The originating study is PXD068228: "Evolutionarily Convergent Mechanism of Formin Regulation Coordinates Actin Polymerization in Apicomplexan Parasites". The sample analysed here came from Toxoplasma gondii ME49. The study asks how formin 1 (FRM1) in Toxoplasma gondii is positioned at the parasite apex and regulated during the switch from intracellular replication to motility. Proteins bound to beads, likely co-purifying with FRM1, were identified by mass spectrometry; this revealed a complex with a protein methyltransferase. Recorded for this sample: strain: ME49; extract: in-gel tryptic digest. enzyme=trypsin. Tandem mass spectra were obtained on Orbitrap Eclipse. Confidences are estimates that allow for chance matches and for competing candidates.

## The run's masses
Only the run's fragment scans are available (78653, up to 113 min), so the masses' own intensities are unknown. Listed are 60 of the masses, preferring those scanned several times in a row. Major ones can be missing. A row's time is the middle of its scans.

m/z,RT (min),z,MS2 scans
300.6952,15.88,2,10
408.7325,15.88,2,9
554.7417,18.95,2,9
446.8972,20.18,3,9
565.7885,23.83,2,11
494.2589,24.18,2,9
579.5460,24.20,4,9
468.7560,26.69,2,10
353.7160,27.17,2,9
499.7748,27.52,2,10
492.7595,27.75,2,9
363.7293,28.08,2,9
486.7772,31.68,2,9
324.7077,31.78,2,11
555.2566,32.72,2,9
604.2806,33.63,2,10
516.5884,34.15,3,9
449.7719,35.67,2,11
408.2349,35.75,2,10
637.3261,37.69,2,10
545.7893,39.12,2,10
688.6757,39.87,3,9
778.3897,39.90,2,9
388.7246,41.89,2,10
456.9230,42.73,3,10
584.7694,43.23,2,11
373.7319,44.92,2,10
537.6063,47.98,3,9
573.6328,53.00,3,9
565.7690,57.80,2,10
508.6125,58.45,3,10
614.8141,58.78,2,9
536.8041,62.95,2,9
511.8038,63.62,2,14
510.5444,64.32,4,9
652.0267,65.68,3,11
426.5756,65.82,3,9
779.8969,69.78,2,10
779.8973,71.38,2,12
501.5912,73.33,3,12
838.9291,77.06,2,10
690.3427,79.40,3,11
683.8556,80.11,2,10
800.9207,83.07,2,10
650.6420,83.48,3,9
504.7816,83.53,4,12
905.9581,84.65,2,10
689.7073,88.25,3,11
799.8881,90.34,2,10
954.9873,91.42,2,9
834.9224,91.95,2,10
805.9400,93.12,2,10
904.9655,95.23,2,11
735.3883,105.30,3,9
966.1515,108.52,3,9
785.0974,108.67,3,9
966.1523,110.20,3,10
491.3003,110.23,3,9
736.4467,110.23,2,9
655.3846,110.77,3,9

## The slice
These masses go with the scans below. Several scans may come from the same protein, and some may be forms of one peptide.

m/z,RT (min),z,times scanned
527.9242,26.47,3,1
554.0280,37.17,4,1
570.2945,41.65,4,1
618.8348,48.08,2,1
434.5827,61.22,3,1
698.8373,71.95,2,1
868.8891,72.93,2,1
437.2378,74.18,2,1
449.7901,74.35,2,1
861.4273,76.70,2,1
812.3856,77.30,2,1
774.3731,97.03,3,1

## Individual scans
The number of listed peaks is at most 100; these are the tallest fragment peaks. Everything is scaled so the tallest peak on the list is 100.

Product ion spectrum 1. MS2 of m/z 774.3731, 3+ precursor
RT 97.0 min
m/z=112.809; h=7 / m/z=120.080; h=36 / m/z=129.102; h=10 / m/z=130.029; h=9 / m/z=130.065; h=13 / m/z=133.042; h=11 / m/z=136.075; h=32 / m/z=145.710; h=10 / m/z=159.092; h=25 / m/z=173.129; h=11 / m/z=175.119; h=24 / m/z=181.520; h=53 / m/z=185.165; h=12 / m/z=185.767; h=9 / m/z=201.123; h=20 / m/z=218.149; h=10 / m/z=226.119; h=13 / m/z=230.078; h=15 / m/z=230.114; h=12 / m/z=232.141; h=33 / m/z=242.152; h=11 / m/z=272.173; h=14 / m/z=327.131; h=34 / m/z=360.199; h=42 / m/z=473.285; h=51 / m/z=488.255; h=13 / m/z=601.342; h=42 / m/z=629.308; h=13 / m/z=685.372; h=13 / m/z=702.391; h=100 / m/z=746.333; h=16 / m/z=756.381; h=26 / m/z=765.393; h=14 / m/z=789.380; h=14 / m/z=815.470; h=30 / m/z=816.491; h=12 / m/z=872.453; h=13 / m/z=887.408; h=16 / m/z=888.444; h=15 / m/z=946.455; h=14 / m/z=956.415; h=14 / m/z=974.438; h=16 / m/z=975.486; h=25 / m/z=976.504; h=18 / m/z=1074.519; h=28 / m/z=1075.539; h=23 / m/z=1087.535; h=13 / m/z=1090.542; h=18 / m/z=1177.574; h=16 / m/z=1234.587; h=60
Candidate sequences:
1. LSPGGDFGGWLGSDC(+57.02)LTQLQGR (99%)
Protein: Uncharacterized protein (TGME49_214600, S8G4F0)
Fragment assignments: y1 (175.119); y2 (232.141); y3 (360.199); y4 (473.285); y5 (601.342); y6 (702.391); y7 (815.470); y8++ (488.255); y9 (1090.542); y10 (1177.574); y11 (1234.587); b2 (201.123); b10 (974.438); b11 (1087.535); y6-NH3 (685.372); y17-H2O++ (946.455); a2 (173.129); internal-GGD (230.078); internal-TQ (230.114); internal-QL (242.152); internal-PGGD (327.131); imm(F) (120.080); imm(C(cam)) (133.042); imm(W) (159.092)

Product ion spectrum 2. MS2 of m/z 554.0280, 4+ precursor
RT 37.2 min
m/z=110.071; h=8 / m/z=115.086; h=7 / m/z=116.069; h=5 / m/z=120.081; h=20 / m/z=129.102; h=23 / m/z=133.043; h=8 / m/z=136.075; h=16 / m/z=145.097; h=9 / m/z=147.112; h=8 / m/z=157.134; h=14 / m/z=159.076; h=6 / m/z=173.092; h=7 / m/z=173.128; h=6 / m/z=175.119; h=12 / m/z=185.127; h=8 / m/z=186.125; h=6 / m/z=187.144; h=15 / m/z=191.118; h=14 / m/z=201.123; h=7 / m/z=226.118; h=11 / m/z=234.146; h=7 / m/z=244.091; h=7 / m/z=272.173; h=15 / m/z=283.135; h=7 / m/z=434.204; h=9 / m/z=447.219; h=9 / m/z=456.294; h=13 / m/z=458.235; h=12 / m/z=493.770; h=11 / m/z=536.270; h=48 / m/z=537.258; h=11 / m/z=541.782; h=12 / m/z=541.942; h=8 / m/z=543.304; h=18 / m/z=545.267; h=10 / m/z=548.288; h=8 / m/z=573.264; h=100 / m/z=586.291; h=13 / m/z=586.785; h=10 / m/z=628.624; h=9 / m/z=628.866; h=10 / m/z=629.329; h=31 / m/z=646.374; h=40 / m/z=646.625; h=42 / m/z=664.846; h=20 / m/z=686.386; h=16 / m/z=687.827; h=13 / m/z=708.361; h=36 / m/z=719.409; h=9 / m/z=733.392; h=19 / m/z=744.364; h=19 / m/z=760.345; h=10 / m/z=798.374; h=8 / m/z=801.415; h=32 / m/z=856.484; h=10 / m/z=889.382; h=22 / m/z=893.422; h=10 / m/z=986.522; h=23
Candidate sequences:
1. RVSDDPQSAGDVGKDTEALPR (99%)
Protein: Uncharacterized protein (TGME49_214600, S8G4F0)
Fragment assignments: y1 (175.119); y2 (272.173); y4 (456.294); y6 (686.386); y7 (801.415); y9 (986.522); y9++ (493.770); y10++ (543.304); y12++ (629.329); y13++ (664.846); y14++ (708.361); b4 (458.235); b5 (573.264); b7 (798.374); b2-NH3++ (120.081); b8-H2O++ (434.204); a5 (545.267); internal-AL-CO (157.134); internal-SA (159.076); internal-AL (185.127); internal-GK (186.125); internal-PQ (226.118); internal-AGD (244.091)

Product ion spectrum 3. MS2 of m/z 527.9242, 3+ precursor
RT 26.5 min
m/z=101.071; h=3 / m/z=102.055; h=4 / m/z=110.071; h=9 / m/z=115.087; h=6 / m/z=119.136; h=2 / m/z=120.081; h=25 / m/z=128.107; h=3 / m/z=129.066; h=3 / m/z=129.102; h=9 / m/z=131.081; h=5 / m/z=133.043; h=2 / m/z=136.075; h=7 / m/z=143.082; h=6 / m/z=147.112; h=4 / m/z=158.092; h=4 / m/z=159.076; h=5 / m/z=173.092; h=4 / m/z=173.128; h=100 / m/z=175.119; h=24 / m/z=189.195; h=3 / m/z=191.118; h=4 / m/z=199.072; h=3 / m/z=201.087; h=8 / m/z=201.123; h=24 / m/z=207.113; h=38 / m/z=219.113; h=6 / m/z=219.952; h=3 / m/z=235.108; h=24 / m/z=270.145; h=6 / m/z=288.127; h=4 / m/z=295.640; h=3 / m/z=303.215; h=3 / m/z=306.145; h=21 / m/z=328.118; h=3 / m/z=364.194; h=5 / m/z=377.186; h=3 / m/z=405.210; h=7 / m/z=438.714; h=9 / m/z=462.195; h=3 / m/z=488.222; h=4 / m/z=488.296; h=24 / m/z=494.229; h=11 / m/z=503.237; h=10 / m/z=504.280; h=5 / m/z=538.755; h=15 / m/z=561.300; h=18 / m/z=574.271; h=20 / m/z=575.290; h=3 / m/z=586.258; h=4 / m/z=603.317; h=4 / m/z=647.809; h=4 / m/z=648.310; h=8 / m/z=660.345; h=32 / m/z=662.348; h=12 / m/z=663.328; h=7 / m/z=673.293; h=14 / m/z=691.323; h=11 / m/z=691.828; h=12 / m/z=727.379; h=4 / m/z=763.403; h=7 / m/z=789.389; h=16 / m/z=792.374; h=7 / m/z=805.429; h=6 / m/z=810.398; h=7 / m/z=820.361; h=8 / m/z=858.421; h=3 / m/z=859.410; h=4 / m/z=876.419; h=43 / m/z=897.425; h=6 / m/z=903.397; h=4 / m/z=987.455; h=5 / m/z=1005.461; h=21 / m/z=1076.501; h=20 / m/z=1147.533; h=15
Candidate sequences:
1. SLSFAAESEGDGQKR (99%)
Protein: Uncharacterized protein (TGME49_214600, S8G4F0)
Fragment assignments: y1 (175.119); y2 (303.215); y4 (488.296); y5 (603.317); y6 (660.345); y7 (789.389); y8 (876.419); y8++ (438.714); y9 (1005.461); y9++ (503.237); y10 (1076.501); y10++ (538.755); y11 (1147.533); y11++ (574.271); y12++ (647.809); y13++ (691.323); b2 (201.123); y1-NH3 (158.092); y8-H2O (858.421); y9-H2O (987.455); y9-H2O++ (494.229); b3-H2O (270.145); a2 (173.128); internal-AA-CO (115.087); internal-AA (143.082); internal-AE-CO (173.092); internal-FA-CO (191.118); internal-AE (201.087); internal-SF-CO (207.113); internal-FA (219.113); internal-SF (235.108); internal-SFA (306.145); internal-SFAA (377.186); imm(Q) (101.071); imm(E) (102.055); imm(F) (120.081); y13++ isotope (691.828)

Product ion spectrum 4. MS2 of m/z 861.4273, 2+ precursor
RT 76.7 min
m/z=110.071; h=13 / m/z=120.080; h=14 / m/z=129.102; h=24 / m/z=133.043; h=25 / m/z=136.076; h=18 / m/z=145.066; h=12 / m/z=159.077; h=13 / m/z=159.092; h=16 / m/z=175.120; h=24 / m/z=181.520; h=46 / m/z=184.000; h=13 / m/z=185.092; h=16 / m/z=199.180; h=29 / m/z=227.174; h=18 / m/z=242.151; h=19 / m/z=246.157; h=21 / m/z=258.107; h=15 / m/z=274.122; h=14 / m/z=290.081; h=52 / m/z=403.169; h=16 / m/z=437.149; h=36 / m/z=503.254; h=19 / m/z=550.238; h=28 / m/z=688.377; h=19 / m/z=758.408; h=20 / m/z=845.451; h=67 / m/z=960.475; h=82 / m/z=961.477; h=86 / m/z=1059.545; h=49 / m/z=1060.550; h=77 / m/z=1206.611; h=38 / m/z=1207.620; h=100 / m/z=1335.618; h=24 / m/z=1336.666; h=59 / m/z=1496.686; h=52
Candidate sequences:
1. ILC(+57.02)EFVDSAAIQEAR (99%)
Protein: Uncharacterized protein (TGME49_214600, S8G4F0)
Fragment assignments: y1 (175.120); y2 (246.157); y4 (503.254); y7 (758.408); y8 (845.451); y9 (960.475); y10 (1059.545); y11 (1206.611); b2 (227.174); a2 (199.180); internal-C(+57.02)EF (437.149); imm(F) (120.080); imm(C(cam)) (133.043); y9 isotope (961.477)

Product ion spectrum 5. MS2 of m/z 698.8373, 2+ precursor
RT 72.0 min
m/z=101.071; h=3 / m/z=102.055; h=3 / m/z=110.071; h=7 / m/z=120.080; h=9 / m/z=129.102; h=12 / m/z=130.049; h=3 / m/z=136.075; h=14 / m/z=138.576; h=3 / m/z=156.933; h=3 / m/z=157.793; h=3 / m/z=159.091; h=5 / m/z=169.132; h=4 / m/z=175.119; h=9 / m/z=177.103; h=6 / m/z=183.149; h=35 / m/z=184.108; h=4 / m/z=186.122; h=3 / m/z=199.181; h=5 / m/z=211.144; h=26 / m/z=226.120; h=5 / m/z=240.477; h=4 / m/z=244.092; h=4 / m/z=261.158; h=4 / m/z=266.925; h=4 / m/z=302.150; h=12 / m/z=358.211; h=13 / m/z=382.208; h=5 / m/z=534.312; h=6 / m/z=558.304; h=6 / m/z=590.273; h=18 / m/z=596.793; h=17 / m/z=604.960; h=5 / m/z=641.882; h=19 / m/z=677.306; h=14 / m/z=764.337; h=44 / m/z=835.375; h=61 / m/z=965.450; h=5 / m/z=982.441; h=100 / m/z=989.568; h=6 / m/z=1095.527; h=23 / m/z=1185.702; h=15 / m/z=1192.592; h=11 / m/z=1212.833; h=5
Candidate sequences:
1. GFPLFASSPC(+57.02)SAR (99%)
Protein: Uncharacterized protein (TGME49_214600, S8G4F0)
Fragment assignments: y1 (175.119); y5 (590.273); y6 (677.306); y7 (764.337); y8 (835.375); y9 (982.441); y10 (1095.527); y11++ (596.793); b3 (302.150); a2 (177.103); internal-PL-CO (183.149); internal-PL (211.144); internal-LF (261.158); internal-FPL (358.211); imm(F) (120.080)

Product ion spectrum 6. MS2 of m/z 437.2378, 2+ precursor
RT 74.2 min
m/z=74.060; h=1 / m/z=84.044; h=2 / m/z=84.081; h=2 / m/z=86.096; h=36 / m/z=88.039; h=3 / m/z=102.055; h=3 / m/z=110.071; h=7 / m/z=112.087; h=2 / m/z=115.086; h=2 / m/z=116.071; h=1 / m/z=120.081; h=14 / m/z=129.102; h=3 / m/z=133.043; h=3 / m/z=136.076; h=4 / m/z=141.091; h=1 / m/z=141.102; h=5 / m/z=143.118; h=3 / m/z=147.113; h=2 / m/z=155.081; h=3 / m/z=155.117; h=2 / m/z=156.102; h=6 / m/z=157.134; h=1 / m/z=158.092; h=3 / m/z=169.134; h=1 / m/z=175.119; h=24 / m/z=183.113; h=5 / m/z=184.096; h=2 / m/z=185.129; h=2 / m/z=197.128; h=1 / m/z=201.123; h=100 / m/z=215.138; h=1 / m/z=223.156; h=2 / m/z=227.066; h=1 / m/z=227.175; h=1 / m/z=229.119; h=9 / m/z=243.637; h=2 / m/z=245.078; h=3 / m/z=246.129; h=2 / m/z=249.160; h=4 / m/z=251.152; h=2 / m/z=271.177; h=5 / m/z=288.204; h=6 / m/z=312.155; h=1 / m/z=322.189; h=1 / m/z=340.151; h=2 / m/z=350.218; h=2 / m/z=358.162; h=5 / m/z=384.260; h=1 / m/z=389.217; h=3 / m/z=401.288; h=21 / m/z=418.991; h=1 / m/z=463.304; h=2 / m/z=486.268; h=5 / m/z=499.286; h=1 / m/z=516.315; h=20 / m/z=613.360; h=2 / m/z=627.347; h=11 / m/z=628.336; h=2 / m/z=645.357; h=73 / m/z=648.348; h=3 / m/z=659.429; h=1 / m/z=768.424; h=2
Candidate sequences:
1. DIEDLLR (99%)
Protein: Uncharacterized protein (TGME49_214600, S8G4F0)
Fragment assignments: y1 (175.119); y2 (288.204); y3 (401.288); y4 (516.315); y5 (645.357); b2 (229.119); b3 (358.162); y1-NH3 (158.092); y2-NH3 (271.177); y3-NH3 (384.260); y4-NH3 (499.286); y5-H2O (627.347); y5-NH3 (628.336); b3-H2O (340.151); a1 (88.039); a2 (201.123); internal-ED-H2O (227.066); internal-LL (227.175); internal-ED (245.078); imm(E-H2O) (84.044); imm(L/I) (86.096); imm(E) (102.055); imm(R-NH3) (112.087)

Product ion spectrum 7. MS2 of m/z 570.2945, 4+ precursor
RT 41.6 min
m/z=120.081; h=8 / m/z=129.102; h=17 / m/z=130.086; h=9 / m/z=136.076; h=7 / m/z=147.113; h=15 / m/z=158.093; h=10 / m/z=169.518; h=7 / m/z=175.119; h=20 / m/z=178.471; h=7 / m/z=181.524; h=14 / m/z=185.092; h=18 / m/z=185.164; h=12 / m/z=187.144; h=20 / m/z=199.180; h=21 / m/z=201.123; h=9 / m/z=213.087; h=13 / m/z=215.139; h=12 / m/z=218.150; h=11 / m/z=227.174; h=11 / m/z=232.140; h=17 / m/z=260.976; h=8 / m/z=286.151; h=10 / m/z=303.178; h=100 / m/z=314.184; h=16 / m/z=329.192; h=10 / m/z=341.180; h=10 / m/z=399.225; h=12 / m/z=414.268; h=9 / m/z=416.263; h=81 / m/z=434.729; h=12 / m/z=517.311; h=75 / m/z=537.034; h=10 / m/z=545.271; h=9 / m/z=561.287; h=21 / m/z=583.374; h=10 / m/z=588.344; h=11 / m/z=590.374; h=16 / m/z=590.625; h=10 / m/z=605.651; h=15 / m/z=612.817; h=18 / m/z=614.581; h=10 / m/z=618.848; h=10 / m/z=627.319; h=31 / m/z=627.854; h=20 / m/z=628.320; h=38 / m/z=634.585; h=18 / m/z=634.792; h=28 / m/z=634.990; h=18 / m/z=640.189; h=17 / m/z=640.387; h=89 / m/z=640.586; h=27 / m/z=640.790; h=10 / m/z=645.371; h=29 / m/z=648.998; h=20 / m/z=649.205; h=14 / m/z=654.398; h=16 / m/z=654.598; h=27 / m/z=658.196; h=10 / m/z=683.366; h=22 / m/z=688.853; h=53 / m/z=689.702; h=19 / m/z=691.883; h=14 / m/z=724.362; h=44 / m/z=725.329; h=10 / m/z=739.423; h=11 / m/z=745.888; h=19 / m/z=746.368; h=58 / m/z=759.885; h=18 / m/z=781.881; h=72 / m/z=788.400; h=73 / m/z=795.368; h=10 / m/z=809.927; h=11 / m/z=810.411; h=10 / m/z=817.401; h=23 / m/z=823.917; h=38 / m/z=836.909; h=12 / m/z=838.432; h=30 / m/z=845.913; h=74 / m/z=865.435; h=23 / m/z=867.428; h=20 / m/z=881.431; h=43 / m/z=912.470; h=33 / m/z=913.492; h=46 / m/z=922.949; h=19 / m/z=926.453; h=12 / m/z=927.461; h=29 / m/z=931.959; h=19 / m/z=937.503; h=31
Candidate sequences:
1. DPERPEATQVRPDAAGATLAGR (99%)
Protein: Uncharacterized protein (TGME49_214600, S8G4F0)
Fragment assignments: y1 (175.119); y2 (232.140); y3 (303.178); y4 (416.263); y5 (517.311); y6 (588.344); y7 (645.371); y13++ (627.854); y14++ (691.883); b2 (213.087); b7 (795.368); b12++ (688.853); b13++ (746.368); b14++ (781.881); b15++ (817.401); b15+++ (545.271); b16++ (845.913); b17++ (881.431); b18++ (931.959); y1-NH3 (158.093); y3-NH3 (286.151); y7-H2O++ (314.184); y13-H2O++ (618.848); y14-NH3++ (683.366); b16-H2O++ (836.909); b18-H2O++ (922.949); a2 (185.092); internal-TL-CO (187.144); internal-TL (215.139)

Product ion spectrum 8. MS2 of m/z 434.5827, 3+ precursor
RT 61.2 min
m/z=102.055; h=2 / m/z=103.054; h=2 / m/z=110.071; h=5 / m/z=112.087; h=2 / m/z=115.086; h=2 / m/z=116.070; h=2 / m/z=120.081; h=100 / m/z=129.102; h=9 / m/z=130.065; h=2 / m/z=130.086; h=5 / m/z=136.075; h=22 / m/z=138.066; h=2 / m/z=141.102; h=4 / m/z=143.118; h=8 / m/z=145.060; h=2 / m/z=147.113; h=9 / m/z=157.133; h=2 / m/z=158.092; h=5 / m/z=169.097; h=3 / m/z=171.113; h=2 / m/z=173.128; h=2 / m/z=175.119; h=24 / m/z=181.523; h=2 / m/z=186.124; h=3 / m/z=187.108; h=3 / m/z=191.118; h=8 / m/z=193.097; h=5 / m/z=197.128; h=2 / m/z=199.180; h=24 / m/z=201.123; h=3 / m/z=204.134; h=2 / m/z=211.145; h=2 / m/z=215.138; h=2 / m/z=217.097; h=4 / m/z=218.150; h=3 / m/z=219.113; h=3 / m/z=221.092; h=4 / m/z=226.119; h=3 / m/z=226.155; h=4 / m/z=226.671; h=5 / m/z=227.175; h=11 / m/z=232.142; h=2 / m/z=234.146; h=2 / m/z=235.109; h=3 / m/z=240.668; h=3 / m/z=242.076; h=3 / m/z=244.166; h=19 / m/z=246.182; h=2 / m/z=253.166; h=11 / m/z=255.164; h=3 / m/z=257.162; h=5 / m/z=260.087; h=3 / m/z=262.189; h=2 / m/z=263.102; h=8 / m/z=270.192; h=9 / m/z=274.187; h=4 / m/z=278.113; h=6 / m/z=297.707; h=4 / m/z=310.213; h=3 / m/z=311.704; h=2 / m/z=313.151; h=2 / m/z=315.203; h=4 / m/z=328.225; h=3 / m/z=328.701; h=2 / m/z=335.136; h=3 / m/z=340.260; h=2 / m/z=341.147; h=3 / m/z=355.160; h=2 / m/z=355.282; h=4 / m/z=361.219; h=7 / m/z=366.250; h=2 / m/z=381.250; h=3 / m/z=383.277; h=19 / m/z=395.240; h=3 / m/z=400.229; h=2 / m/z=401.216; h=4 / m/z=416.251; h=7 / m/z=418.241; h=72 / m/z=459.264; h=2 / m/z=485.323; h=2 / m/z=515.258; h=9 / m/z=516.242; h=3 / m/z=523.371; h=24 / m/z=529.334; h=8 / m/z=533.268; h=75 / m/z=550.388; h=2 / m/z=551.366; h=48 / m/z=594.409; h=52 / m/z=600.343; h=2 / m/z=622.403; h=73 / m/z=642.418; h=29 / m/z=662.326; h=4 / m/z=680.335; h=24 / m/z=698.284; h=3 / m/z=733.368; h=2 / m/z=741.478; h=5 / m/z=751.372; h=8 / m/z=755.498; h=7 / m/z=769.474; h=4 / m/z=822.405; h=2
Candidate sequences:
1. LRLPAAFDGSVR (99%)
Protein: Uncharacterized protein (TGME49_214600, S8G4F0)
Fragment assignments: y1 (175.119); y2 (274.187); y3 (361.219); y4 (418.241); y5 (533.268); y6 (680.335); y7 (751.372); y8 (822.405); b2 (270.192); b3 (383.277); b4++ (240.668); b5 (551.366); b6 (622.403); b6++ (311.704); b7 (769.474); y1-NH3 (158.092); y2-NH3 (257.162); y4-H2O (400.229); y4-NH3 (401.216); y5-H2O (515.258); y5-NH3 (516.242); y6-H2O (662.326); y7-H2O (733.368); b2-NH3 (253.166); b3-NH3 (366.250); a3 (355.282); a5 (523.371); a6 (594.409); a7 (741.478); internal-PA-CO (141.102); internal-GS (145.060); internal-PA (169.097); internal-SV (187.108); internal-AF-CO (191.118); internal-LP (211.145); internal-AF (219.113); internal-FD-CO (235.109); internal-DGS-H2O (242.076); internal-DGS (260.087); internal-FD (263.102); imm(R-NH3) (112.087); imm(F) (120.081)

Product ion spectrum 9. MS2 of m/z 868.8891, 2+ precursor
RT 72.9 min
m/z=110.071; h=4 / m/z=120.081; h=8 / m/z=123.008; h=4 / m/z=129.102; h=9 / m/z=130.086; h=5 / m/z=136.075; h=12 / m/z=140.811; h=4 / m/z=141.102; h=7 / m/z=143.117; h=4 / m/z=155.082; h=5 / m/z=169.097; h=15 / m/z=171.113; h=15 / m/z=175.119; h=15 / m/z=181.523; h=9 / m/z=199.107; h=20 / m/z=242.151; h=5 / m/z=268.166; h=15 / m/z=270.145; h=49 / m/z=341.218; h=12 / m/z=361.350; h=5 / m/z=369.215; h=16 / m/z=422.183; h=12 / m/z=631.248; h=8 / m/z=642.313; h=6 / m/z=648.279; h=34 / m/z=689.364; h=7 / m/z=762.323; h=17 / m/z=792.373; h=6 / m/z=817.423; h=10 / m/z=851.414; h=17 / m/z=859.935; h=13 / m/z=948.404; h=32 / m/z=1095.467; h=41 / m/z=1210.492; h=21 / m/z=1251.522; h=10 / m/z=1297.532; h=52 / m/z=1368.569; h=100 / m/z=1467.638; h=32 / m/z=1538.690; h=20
Candidate sequences:
1. TPAVASDFWNPESC(+57.02)R (99%)
Protein: Uncharacterized protein (TGME49_214600, S8G4F0)
Fragment assignments: y1 (175.119); y3 (422.183); y5 (648.279); y6 (762.323); y7 (948.404); y8 (1095.467); y9 (1210.492); y10 (1297.532); y11 (1368.569); y12 (1467.638); y13 (1538.690); b2 (199.107); b3 (270.145); b4 (369.215); b7 (642.313); y5-NH3 (631.248); a2 (171.113); a3 (242.151); a4 (341.218); internal-PA-CO (141.102); internal-PA (169.097); internal-PAV (268.166); imm(F) (120.081)

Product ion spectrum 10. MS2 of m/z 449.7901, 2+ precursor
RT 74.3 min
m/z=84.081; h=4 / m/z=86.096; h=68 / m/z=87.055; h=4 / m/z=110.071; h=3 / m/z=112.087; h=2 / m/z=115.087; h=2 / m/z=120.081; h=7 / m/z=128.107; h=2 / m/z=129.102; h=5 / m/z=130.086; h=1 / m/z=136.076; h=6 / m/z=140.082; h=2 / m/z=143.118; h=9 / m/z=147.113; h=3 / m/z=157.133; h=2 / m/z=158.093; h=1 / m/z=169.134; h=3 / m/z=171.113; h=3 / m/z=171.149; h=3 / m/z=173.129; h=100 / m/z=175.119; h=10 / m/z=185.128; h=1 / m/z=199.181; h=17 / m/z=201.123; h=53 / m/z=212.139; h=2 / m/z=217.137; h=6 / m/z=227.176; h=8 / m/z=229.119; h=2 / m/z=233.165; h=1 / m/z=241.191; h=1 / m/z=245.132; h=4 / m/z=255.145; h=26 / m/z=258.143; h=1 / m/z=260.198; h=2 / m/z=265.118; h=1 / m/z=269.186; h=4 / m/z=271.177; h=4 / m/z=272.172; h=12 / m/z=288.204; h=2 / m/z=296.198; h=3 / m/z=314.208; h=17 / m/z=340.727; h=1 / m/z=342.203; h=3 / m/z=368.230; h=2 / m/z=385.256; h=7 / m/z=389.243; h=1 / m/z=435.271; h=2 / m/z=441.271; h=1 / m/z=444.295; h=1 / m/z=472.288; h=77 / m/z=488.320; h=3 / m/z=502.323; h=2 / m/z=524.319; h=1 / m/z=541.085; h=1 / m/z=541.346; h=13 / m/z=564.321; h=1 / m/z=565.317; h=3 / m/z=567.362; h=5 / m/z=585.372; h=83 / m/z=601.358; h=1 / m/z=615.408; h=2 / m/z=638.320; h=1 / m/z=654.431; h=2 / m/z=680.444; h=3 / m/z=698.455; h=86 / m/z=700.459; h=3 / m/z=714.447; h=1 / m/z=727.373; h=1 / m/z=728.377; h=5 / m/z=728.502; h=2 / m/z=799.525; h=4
Candidate sequences:
1. SLLLSLPR (99%)
Protein: Uncharacterized protein (TGME49_214600, S8G4F0)
Fragment assignments: y1 (175.119); y2 (272.172); y3 (385.256); y4 (472.288); y5 (585.372); y6 (698.455); b2 (201.123); b3 (314.208); y1-NH3 (158.093); y2-NH3 (255.145); y3-NH3 (368.230); y5-H2O (567.362); y6-H2O (680.444); y6-H2O++ (340.727); b3-H2O (296.198); a2 (173.129); internal-LL-CO (199.181); internal-LL (227.176); imm(L/I) (86.096); imm(R-NH3) (112.087)

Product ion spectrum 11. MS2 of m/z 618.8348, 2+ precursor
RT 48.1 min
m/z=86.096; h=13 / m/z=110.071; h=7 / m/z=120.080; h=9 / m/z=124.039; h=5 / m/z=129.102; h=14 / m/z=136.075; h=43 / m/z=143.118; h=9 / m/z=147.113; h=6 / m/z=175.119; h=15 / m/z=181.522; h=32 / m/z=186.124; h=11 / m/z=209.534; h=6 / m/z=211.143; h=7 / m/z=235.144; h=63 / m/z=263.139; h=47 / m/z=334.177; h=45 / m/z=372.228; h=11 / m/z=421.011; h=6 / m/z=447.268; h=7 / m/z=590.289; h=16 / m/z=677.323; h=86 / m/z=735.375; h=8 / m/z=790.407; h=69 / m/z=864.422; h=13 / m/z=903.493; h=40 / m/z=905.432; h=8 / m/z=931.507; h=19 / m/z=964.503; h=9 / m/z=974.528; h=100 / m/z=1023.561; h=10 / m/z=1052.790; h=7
Candidate sequences:
1. YVALLSSSGPSR (99%)
Protein: Uncharacterized protein (TGME49_214600, S8G4F0)
Fragment assignments: y1 (175.119); y6 (590.289); y7 (677.323); y8 (790.407); y9 (903.493); y10 (974.528); b2 (263.139); b3 (334.177); a2 (235.144); imm(L/I) (86.096); imm(Y) (136.075)

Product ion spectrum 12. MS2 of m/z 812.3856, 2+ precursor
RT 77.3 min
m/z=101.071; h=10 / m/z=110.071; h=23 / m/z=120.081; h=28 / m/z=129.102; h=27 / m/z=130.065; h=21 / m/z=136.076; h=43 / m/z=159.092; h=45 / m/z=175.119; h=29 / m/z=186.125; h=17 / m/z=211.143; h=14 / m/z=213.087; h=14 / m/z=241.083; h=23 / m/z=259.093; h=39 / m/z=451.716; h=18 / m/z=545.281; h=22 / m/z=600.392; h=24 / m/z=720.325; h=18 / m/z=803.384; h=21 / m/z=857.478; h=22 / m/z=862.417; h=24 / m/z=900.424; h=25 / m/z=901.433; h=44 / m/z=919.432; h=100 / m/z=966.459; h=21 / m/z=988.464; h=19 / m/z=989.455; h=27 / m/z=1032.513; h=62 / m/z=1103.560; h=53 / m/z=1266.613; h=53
Candidate sequences:
1. EEVYALGLEC(+57.02)VEGR (99%)
Protein: Uncharacterized protein (TGME49_214600, S8G4F0)
Fragment assignments: y1 (175.119); y7 (862.417); y8 (919.432); y9 (1032.513); y10 (1103.560); y11 (1266.613); b2 (259.093); b2-H2O (241.083); parent-H2O++ (803.384); imm(Y) (136.076)

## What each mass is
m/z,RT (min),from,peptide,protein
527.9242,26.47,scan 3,SLSFAAESEGDGQKR,Uncharacterized protein (S8G4F0)
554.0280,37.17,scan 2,RVSDDPQSAGDVGKDTEALPR,Uncharacterized protein (S8G4F0)
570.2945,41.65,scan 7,DPERPEATQVRPDAAGATLAGR,Uncharacterized protein (S8G4F0)
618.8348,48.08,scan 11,YVALLSSSGPSR,Uncharacterized protein (S8G4F0)
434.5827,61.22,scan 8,LRLPAAFDGSVR,Uncharacterized protein (S8G4F0)
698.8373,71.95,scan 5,GFPLFASSPC(+57.02)SAR,Uncharacterized protein (S8G4F0)
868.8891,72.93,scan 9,TPAVASDFWNPESC(+57.02)R,Uncharacterized protein (S8G4F0)
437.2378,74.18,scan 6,DIEDLLR,Uncharacterized protein (S8G4F0)
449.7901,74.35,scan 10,SLLLSLPR,Uncharacterized protein (S8G4F0)
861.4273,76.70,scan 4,ILC(+57.02)EFVDSAAIQEAR,Uncharacterized protein (S8G4F0)
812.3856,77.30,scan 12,EEVYALGLEC(+57.02)VEGR,Uncharacterized protein (S8G4F0)
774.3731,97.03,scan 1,LSPGGDFGGWLGSDC(+57.02)LTQLQGR,Uncharacterized protein (S8G4F0)

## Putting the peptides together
- Scans 1, 2, 3, 4, 5, 6, 7, 8, 9, 10, 11 and 12: 12 peptides of Uncharacterized protein (TGME49_214600, S8G4F0). These scans cover residues 498-505, 647-659, 703-724, 1059-1080, 1169-1183, 1200-1211, 1526-1539, 1632-1652, 1656-1667, 1673-1687, 1850-1864 and 1895-1901 of its 4063 residues.